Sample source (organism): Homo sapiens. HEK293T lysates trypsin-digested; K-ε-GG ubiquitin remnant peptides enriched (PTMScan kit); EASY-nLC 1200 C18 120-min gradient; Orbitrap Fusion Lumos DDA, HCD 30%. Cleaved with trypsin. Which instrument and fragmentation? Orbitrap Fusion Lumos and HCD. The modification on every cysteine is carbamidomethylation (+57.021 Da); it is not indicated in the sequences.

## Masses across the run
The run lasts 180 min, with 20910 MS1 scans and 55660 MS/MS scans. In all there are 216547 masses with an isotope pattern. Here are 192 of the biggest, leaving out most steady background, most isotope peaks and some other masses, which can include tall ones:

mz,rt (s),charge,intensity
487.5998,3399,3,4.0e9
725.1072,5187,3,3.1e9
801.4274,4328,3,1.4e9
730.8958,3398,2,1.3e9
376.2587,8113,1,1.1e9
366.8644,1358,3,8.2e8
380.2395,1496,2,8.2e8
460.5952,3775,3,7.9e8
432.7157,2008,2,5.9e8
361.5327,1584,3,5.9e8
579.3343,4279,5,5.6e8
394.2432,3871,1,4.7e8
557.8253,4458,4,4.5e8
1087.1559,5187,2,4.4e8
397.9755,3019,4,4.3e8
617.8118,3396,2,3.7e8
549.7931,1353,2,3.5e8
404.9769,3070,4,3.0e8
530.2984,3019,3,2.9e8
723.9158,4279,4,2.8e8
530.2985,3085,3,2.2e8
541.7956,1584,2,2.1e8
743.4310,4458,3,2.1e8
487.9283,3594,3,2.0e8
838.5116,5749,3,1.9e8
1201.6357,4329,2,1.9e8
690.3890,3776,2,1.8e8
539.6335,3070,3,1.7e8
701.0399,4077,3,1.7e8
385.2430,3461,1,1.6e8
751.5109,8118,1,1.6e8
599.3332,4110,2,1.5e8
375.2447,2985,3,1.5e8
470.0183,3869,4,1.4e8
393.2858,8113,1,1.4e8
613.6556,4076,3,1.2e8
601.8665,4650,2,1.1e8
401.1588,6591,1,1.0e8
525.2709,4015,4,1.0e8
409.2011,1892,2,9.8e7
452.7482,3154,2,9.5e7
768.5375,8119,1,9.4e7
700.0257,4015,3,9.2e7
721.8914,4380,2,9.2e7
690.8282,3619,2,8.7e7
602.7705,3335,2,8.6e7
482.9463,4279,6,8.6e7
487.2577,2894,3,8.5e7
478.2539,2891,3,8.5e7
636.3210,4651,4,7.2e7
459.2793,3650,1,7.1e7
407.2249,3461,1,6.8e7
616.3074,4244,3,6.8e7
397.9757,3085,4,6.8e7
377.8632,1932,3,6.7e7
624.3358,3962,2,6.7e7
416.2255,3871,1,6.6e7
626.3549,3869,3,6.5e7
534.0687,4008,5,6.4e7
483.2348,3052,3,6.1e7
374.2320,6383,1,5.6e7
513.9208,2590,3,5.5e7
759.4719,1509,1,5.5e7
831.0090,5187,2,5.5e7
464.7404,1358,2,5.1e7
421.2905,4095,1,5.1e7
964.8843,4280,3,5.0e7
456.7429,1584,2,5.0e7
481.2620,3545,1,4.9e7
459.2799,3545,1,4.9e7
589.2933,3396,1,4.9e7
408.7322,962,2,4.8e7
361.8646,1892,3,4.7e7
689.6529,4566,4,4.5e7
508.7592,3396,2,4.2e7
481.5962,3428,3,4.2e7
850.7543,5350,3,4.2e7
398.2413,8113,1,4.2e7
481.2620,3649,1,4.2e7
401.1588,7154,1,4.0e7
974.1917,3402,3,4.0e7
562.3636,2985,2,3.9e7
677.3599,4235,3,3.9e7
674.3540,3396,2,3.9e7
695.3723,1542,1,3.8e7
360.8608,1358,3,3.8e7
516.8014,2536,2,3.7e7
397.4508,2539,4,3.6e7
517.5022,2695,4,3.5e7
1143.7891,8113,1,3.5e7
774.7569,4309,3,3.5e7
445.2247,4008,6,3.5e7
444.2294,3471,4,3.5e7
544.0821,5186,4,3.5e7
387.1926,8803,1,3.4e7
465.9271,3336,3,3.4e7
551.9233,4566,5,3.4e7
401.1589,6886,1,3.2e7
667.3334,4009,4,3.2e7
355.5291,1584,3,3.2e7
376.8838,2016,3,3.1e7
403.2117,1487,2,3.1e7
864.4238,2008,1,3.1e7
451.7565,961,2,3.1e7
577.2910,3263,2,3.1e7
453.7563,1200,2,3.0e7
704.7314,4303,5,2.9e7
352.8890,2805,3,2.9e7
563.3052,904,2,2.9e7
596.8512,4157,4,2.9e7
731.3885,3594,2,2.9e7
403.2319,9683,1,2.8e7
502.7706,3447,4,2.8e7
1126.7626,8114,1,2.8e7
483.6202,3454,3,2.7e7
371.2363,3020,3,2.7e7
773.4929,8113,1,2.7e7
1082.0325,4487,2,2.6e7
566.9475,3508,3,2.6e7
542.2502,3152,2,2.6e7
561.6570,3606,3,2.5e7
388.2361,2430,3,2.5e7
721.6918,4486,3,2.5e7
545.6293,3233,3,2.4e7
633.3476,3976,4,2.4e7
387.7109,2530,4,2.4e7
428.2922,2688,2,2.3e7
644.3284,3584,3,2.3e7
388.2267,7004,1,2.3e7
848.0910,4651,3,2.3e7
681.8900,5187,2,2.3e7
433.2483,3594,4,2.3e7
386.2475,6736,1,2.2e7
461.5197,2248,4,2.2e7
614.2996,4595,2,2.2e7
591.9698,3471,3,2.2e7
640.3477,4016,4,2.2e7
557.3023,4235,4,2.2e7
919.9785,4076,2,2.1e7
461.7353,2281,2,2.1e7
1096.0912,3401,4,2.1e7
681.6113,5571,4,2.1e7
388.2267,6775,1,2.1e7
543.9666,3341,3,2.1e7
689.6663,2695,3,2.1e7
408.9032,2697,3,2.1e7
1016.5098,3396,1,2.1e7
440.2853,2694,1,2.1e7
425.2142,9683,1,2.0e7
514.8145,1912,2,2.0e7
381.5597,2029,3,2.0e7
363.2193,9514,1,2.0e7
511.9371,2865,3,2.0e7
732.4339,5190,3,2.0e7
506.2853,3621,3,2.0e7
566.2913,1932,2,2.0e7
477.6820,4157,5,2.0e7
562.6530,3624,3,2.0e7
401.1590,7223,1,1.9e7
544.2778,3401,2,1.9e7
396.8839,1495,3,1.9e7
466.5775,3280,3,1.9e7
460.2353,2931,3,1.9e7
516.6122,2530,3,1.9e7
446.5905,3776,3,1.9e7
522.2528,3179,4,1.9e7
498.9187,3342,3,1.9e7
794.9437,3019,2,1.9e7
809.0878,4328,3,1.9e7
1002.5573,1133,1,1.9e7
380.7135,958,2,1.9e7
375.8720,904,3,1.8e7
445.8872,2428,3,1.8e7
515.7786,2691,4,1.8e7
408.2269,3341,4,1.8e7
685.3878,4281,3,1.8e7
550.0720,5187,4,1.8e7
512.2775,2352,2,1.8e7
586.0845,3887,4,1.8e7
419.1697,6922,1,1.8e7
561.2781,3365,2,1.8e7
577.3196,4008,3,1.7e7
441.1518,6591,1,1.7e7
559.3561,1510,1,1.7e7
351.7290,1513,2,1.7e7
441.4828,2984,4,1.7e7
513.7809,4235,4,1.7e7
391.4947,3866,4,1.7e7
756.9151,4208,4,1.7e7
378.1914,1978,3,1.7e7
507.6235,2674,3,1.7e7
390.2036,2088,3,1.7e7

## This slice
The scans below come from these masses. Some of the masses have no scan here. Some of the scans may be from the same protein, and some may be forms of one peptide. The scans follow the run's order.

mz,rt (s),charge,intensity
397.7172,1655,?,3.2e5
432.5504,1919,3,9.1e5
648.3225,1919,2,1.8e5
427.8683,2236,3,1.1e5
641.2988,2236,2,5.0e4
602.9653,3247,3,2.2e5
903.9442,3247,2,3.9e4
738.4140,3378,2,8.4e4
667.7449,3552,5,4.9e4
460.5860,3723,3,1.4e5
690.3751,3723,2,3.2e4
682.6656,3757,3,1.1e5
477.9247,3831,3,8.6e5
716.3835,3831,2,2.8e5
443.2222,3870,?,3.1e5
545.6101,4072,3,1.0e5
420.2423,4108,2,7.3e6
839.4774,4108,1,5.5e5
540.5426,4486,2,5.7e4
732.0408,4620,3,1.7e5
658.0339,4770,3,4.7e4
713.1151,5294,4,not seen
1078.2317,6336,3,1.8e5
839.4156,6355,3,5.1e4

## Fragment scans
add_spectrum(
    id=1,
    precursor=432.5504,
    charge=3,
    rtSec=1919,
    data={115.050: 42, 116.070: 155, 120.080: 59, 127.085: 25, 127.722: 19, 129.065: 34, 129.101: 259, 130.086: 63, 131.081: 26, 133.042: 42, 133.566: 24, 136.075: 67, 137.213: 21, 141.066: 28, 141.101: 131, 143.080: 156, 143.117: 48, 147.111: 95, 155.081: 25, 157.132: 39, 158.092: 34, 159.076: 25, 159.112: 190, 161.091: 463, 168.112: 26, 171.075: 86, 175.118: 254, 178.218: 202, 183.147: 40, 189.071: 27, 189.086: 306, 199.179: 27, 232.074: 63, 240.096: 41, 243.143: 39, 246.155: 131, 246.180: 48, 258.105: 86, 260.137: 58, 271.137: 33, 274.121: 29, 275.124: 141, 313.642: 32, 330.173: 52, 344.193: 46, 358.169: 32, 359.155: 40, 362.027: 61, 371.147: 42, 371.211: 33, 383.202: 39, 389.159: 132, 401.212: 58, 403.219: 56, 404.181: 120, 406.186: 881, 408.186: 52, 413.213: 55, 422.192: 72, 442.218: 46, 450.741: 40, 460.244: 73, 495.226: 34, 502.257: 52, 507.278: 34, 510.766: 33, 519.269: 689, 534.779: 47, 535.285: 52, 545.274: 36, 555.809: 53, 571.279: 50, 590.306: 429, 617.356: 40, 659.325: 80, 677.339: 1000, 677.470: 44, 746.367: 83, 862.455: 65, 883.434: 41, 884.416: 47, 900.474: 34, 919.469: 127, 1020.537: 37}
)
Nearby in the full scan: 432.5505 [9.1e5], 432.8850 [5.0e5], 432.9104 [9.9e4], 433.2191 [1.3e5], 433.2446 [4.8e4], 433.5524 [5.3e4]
ID: TSSTK[+114.0429]SAICAR, 0.99
From: DNA excision repair protein ERCC-6-like (ERCC6L, Q2NKX8)
Annotation: 131.081 -> internal SA-CO | 133.042 -> C(cam) immonium | 141.066 -> internal SA-H2O | 158.092 -> y(1)-NH3 | 159.076 -> internal SA | 161.091 -> a(2) | 171.075 -> b(2)-H2O | 175.118 -> y(1) | 189.086 -> b(2) | 232.074 -> internal CA | 246.155 -> y(2) | 258.105 -> b(3)-H2O | 260.137 -> y(4)++ | 274.121 -> internal IC | 330.173 -> y(6)-H2O++ | 344.193 -> internal TK[+114.0429] | 359.155 -> b(4)-H2O | 383.202 -> internal K[+114.0429]SA-H2O | 389.159 -> y(3)-NH3 | 401.212 -> internal K[+114.0429]SA | 406.186 -> y(3) | 460.244 -> y(7)++ | 502.257 -> y(8)-NH3++ | 510.766 -> y(8)++ | 519.269 -> y(4) | 545.274 -> y(9)-H2O++ | 590.306 -> y(5) | 659.325 -> y(6)-H2O | 677.339 -> y(6) | 919.469 -> y(7) | 1020.537 -> y(8)

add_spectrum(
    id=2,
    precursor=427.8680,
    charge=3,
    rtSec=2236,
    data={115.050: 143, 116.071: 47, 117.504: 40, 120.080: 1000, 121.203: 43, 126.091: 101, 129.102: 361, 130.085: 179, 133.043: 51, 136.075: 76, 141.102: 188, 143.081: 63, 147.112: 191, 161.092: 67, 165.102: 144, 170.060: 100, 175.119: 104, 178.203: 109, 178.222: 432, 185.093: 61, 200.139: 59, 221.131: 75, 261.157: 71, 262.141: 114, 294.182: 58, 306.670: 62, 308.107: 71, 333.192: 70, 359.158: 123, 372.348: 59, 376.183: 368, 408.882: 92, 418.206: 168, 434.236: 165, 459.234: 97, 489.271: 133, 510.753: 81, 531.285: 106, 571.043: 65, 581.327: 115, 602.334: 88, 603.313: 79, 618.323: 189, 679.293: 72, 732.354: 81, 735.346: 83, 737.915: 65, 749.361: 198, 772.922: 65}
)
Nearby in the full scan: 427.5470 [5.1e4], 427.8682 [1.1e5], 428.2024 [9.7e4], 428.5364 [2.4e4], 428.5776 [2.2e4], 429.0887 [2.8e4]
ID: FCK[+114.0429]ENINDK, 0.99
From: Signal transducer and activator of transcription 1-alpha/beta (STAT1, P42224)
Annotation: 120.080 -> F immonium | 129.102 -> y(1)-H2O | 130.085 -> y(1)-NH3 | 133.043 -> C(cam) immonium | 147.112 -> y(1) | 262.141 -> y(2) | 308.107 -> b(2) | 359.158 -> y(3)-NH3 | 376.183 -> y(3) | 489.271 -> y(4) | 603.313 -> y(5) | 679.293 -> b(4) | 732.354 -> y(6)

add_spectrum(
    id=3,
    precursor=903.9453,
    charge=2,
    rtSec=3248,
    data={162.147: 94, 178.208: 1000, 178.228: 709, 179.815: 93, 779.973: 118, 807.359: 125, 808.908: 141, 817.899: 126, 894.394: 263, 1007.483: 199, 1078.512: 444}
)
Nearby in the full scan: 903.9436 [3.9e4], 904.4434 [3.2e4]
ID: TAQWK[+114.0429]ALSMNTENAK, 0.90
From: Isoform 6 of Sodium bicarbonate cotransporter 3 (SLC4A7, Q9Y6M7-6) (or a close relative)
Annotation: 807.359 -> y(7) | 808.908 -> y(13)-H2O++ | 817.899 -> y(13)++ | 894.394 -> y(8) | 1007.483 -> y(9) | 1078.512 -> y(10)

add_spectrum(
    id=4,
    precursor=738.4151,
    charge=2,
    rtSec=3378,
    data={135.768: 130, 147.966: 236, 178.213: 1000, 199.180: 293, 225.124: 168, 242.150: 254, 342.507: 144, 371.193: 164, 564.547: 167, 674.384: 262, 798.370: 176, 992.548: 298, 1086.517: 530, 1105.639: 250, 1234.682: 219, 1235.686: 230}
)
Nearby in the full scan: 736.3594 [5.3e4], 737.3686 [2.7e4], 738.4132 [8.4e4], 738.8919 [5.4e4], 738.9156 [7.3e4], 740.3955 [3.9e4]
ID: LQELNYNLK[+114.0429]VK, 0.75; else LQELNYNLKVK[+114.0429], 0.15
Same sequence; the site is what is uncertain.
From: Signal transducer and activator of transcription 1-alpha/beta (STAT1, P42224)
Annotation, assuming the first: 225.124 -> b(2)-NH3 | 242.150 -> b(2) | 371.193 -> b(3) | 992.548 -> y(7) | 1105.639 -> y(8) | 1234.682 -> y(9) | 1235.686 -> y(9) M+1

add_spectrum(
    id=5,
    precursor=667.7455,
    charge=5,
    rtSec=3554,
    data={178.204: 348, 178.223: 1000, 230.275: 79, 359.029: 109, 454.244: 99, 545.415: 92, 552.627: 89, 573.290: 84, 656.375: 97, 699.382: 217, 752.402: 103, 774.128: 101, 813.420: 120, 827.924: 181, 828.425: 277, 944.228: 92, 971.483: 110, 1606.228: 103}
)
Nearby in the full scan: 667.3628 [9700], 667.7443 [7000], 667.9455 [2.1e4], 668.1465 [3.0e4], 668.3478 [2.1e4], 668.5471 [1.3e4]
ID: KIPVFHN[+0.9840]GSTPTLGETPK[+114.0429]EAAHHAGPELQR, 0.55
From: Isoform 6 of Sodium bicarbonate cotransporter 3 (SLC4A7, Q9Y6M7-6) (or a close relative), if the peptide is right
Annotation: 454.244 -> y(8)++ | 699.382 -> y(6) | 752.402 -> y(7)-H2O | 827.924 -> y(14)++ | 828.425 -> y(14)++ M+1 | 971.483 -> y(17)++

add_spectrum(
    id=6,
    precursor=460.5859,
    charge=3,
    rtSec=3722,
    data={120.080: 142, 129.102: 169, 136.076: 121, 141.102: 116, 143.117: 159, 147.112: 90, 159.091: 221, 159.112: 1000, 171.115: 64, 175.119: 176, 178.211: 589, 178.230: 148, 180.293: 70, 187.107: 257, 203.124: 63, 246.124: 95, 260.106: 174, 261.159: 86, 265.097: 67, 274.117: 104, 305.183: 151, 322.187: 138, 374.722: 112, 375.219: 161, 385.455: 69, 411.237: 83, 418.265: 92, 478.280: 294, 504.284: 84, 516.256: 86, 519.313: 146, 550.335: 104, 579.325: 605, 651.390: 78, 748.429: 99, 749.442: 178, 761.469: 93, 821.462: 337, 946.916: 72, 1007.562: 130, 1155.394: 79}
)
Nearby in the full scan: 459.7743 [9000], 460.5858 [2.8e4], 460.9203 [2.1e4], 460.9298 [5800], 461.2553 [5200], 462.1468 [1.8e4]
ID: SVVSWK[+114.0429]TGVFR, 0.99
From: DNA dC->dU-editing enzyme APOBEC-3C (APOBEC3C, Q9NRW3)
Annotation: 120.080 -> F immonium | 159.091 -> W immonium | 159.112 -> a(2) | 175.119 -> y(1) | 187.107 -> b(2) | 246.124 -> internal SW-CO | 274.117 -> internal SW | 322.187 -> y(2) | 411.237 -> y(6)++ | 478.280 -> y(4) | 504.284 -> y(7)++ | 516.256 -> internal SWK[+114.0429] | 579.325 -> y(5) | 821.462 -> y(6) | 1007.562 -> y(7)

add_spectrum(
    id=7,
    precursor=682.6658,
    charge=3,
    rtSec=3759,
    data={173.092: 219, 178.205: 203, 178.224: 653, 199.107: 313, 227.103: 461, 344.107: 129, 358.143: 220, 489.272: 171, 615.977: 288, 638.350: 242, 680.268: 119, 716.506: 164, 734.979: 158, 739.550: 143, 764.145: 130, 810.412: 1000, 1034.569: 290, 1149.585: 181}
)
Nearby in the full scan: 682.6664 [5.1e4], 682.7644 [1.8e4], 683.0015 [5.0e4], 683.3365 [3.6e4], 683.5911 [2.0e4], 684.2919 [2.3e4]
ID: EAPEPMELDGPK[+114.0429]GTGYIK, 0.90
From: Signal transducer and activator of transcription 1-alpha/beta (STAT1, P42224)
Annotation: 173.092 -> a(2) | 199.107 -> internal PE-CO | 227.103 -> internal PE | 358.143 -> internal EPM | 489.272 -> y(8)++ | 615.977 -> y(16)+++ | 638.350 -> y(6) | 810.412 -> y(14)++ | 1034.569 -> y(9) | 1149.585 -> y(10)

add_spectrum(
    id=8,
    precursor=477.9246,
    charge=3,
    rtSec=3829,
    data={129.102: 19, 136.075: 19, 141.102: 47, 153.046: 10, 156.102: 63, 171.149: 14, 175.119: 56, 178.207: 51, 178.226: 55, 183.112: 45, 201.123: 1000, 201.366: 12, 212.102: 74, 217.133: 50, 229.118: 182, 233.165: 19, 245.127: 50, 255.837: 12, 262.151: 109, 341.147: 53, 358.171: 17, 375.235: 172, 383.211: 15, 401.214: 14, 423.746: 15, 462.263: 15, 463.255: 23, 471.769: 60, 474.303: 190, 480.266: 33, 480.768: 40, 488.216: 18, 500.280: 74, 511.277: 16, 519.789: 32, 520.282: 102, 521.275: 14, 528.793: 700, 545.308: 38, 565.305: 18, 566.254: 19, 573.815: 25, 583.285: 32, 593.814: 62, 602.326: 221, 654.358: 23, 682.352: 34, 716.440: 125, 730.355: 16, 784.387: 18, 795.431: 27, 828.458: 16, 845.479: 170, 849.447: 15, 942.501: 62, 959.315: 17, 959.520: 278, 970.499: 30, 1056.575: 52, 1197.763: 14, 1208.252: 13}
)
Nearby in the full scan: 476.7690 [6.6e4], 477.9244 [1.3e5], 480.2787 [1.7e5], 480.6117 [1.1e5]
ID: DIFPNEK[+114.0429]VLSR, 0.99
From: DNA excision repair protein ERCC-6-like (ERCC6L, Q2NKX8)
Annotation: 175.119 -> y(1) | 201.123 -> a(2) | 212.102 -> internal PN | 229.118 -> b(2) | 245.127 -> y(2)-NH3 | 262.151 -> y(2) | 341.147 -> internal PNE | 375.235 -> y(3) | 474.303 -> y(4) | 480.266 -> y(7)++ | 488.216 -> internal FPNE | 519.789 -> y(8)-H2O++ | 520.282 -> y(8)-NH3++ | 528.793 -> y(8)++ | 583.285 -> internal PNEK[+114.0429] | 593.814 -> y(9)-NH3++ | 602.326 -> y(9)++ | 682.352 -> internal PNEK[+114.0429]V | 716.440 -> y(5) | 795.431 -> internal PNEK[+114.0429]VL | 828.458 -> y(6)-NH3 | 845.479 -> y(6) | 942.501 -> y(7)-NH3 | 959.520 -> y(7) | 1056.575 -> y(8)

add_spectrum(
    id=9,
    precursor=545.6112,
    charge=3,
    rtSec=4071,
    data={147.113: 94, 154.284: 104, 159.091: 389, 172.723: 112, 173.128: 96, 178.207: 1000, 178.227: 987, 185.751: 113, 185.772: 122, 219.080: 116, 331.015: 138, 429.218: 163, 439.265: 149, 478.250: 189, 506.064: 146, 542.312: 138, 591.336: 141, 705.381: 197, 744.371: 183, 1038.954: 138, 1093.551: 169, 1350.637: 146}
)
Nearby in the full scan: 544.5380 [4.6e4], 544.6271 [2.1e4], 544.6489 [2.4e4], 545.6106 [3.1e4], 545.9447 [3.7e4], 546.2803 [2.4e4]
ID: K[+114.0429]WISDWNLTTEK, 0.99
From: Eukaryotic translation initiation factor 3 subunit M (EIF3M, Q7L2H7)
Annotation: 147.113 -> y(1) | 159.091 -> W immonium | 429.218 -> b(2) | 478.250 -> y(4) | 542.312 -> b(3) | 591.336 -> y(5) | 705.381 -> y(6) | 744.371 -> b(5)

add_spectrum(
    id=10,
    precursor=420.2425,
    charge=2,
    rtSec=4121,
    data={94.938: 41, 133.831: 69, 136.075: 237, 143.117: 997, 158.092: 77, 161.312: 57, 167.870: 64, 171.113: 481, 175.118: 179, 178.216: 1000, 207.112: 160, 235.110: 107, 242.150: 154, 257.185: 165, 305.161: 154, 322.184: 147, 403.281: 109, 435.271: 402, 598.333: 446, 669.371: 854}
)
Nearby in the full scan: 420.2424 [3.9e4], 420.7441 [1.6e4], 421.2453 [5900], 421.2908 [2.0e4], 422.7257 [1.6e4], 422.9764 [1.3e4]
ID: GLAYLFR, 0.99
From: Leucine-rich PPR motif-containing protein, mitochondrial (LRPPRC, P42704)
Annotation: 136.075 -> Y immonium | 143.117 -> a(2) | 158.092 -> y(1)-NH3 | 171.113 -> b(2) | 175.118 -> y(1) | 207.112 -> internal AY-CO | 235.110 -> internal AY | 242.150 -> b(3) | 305.161 -> y(2)-NH3 | 322.184 -> y(2) | 435.271 -> y(3) | 598.333 -> y(4) | 669.371 -> y(5)

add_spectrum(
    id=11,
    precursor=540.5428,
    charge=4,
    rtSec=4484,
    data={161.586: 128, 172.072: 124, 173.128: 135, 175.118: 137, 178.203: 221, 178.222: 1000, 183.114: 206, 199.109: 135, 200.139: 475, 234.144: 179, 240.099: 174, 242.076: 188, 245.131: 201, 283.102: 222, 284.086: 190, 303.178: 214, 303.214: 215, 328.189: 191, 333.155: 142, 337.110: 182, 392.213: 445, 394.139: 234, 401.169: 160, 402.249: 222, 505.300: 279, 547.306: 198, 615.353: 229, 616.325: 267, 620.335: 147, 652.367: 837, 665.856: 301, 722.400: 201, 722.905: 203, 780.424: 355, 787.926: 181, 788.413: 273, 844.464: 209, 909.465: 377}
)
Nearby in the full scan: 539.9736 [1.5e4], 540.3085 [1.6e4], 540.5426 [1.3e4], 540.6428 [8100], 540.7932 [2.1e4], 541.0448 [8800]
ID: GSDVIIMLVGNK[+114.0429]TDLADKR, 0.85
From: Ras-related protein Rab-6B (RAB6B, Q9NRW1) (or a close relative)
Annotation: 175.118 -> y(1) | 242.076 -> b(3)-H2O | 303.214 -> y(2) | 328.189 -> internal DVI | 392.213 -> y(9)+++ | 616.325 -> y(10)++ | 665.856 -> y(11)++ | 722.400 -> y(12)++ | 722.905 -> y(12)++ M+1 | 787.926 -> y(13)++ | 844.464 -> y(14)++

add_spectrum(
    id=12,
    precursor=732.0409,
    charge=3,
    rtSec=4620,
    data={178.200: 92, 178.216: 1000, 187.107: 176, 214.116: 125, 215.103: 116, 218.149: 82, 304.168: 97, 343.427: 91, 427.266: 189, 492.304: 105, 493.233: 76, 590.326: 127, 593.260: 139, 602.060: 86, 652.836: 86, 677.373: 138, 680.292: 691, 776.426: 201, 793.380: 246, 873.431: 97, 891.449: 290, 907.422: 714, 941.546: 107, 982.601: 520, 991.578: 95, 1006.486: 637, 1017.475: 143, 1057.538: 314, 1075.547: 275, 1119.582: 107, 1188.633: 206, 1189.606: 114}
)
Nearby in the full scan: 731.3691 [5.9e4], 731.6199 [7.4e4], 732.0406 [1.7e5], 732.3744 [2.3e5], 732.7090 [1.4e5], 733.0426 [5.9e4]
ID: ALK[+114.0429]YSVDPSIVNISDEMAK, 0.99
From: Isoform 6 of Sodium bicarbonate cotransporter 3 (SLC4A7, Q9Y6M7-6) (or a close relative)
Annotation: 187.107 -> internal SV | 214.116 -> internal VN | 215.103 -> internal VD | 218.149 -> y(2) | 427.266 -> b(3) | 590.326 -> b(4) | 593.260 -> y(5) | 677.373 -> b(5) | 680.292 -> y(6) | 776.426 -> b(6) | 793.380 -> y(7) | 873.431 -> b(7)-H2O | 891.449 -> b(7) | 907.422 -> y(8) | 1006.486 -> y(9) | 1057.538 -> b(9)-H2O | 1075.547 -> b(9) | 1119.582 -> y(10) | 1188.633 -> b(10)

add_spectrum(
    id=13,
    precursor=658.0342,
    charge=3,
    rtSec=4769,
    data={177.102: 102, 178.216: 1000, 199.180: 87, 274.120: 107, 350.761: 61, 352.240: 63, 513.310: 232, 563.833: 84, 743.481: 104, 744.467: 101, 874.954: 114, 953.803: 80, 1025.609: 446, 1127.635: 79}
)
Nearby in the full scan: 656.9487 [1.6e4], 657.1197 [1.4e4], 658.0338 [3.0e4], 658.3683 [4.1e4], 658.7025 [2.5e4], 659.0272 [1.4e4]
ID: GFSIGIGDVTPGQGLLK[+114.0429]AK, 0.55; else GFSIGIGDVTPGQGLLKAK[+114.0429], 0.05
Same sequence; the site is what is uncertain.
From: DNA-directed RNA polymerase III subunit RPC1 (POLR3A, O14802), if the peptide is right
Annotation, assuming the first: 177.102 -> a(2) | 274.120 -> b(3)-H2O | 513.310 -> y(9)++ | 563.833 -> y(10)++ | 743.481 -> y(6) | 1025.609 -> y(9)

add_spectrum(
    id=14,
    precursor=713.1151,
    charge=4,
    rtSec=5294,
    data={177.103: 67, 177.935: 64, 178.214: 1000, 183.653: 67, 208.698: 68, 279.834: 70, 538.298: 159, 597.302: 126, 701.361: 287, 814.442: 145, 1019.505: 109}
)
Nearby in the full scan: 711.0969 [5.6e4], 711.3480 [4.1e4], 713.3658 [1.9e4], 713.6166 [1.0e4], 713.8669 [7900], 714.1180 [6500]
ID: ELHNQLFEHQK[+114.0429]EGIAFLYSLYR, 0.60
From: DNA excision repair protein ERCC-6-like (ERCC6L, Q2NKX8), if the peptide is right
Annotation: 538.298 -> y(4) | 701.361 -> y(5) | 814.442 -> y(6)

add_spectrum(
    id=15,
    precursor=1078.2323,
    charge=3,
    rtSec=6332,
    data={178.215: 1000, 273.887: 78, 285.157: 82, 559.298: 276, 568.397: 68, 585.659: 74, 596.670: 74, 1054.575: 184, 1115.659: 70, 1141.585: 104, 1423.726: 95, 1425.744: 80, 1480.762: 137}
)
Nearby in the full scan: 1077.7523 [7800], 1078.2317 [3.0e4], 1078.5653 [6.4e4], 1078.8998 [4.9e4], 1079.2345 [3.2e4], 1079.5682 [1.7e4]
ID: GLNVDQLNMLGEK[+114.0429]LLGPNASPDGLIPWTR, 0.60
From: Signal transducer and activator of transcription 1-alpha/beta (STAT1, P42224), if the peptide is right
Annotation: 285.157 -> b(3) | 559.298 -> y(4) | 1054.575 -> y(9) | 1141.585 -> y(10) | 1423.726 -> y(13) | 1480.762 -> y(14)

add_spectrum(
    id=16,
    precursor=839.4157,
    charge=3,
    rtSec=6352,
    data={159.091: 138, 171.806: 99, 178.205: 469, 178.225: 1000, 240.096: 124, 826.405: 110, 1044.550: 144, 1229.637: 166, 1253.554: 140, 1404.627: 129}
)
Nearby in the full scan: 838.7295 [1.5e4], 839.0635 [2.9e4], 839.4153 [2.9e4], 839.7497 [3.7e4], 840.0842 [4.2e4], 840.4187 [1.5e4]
ID: [-17.0265]-QQWQQLYDTLNAWK[+114.0429]QNLNK, 0.55
From: Eukaryotic translation initiation factor 3 subunit M (EIF3M, Q7L2H7), if the peptide is right
Annotation: 159.091 -> W immonium | 240.096 -> b(2) | 1044.550 -> y(7) | 1229.637 -> y(9)

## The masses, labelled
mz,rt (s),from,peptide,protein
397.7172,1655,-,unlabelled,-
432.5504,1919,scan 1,TSSTK[+114.0429]SAICAR,ERCC6L
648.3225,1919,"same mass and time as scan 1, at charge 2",TSSTK[+114.0429]SAICAR,ERCC6L
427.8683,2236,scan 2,FCK[+114.0429]ENINDK,STAT1
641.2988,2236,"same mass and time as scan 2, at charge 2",FCK[+114.0429]ENINDK,STAT1
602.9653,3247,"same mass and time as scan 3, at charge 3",TAQWK[+114.0429]ALSMNTENAK,SLC4A7 (or a close relative)
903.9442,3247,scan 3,TAQWK[+114.0429]ALSMNTENAK,SLC4A7 (or a close relative)
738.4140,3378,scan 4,LQELNYNLK[+114.0429]VK (site uncertain),STAT1
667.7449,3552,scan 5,KIPVFHN[+0.9840]GSTPTLGETPK[+114.0429]EAAHHAGPELQR (uncertain),"SLC4A7 (or a close relative), if the peptide is right"
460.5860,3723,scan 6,SVVSWK[+114.0429]TGVFR,APOBEC3C
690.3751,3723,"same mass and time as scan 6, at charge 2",SVVSWK[+114.0429]TGVFR,APOBEC3C
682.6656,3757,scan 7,EAPEPMELDGPK[+114.0429]GTGYIK,STAT1
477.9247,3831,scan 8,DIFPNEK[+114.0429]VLSR,ERCC6L
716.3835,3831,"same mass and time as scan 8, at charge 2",DIFPNEK[+114.0429]VLSR,ERCC6L
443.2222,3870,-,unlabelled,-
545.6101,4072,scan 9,K[+114.0429]WISDWNLTTEK,EIF3M
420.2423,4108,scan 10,GLAYLFR,LRPPRC
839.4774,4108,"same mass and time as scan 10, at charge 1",GLAYLFR,LRPPRC
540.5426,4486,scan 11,GSDVIIMLVGNK[+114.0429]TDLADKR,RAB6B (or a close relative)
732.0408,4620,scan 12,ALK[+114.0429]YSVDPSIVNISDEMAK,SLC4A7 (or a close relative)
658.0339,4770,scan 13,GFSIGIGDVTPGQGLLK[+114.0429]AK (uncertain),"POLR3A, if the peptide is right"
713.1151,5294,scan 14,ELHNQLFEHQK[+114.0429]EGIAFLYSLYR (uncertain),"ERCC6L, if the peptide is right"
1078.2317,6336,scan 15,GLNVDQLNMLGEK[+114.0429]LLGPNASPDGLIPWTR (uncertain),"STAT1, if the peptide is right"
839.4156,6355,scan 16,[-17.0265]-QQWQQLYDTLNAWK[+114.0429]QNLNK (uncertain),"EIF3M, if the peptide is right"

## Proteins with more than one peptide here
- Scans 1 and 8: 2 peptides of DNA excision repair protein ERCC-6-like (ERCC6L, Q2NKX8). These scans cover residues 49-59 and 235-245 of its 1250 residues. Scan 14 may belong here too.
- Scans 2, 4 and 7: 3 peptides of Signal transducer and activator of transcription 1-alpha/beta (STAT1, P42224). These scans cover residues 351-361, 542-550 and 686-703 of its 750 residues. Scan 15 may belong here too.
- Scans 3 and 12: 2 peptides of Isoform 6 of Sodium bicarbonate cotransporter 3 (SLC4A7, Q9Y6M7-6). These scans cover residues 1065-1098 of its 1131 residues. Each could also come from a close relative. Scan 5 may belong here too.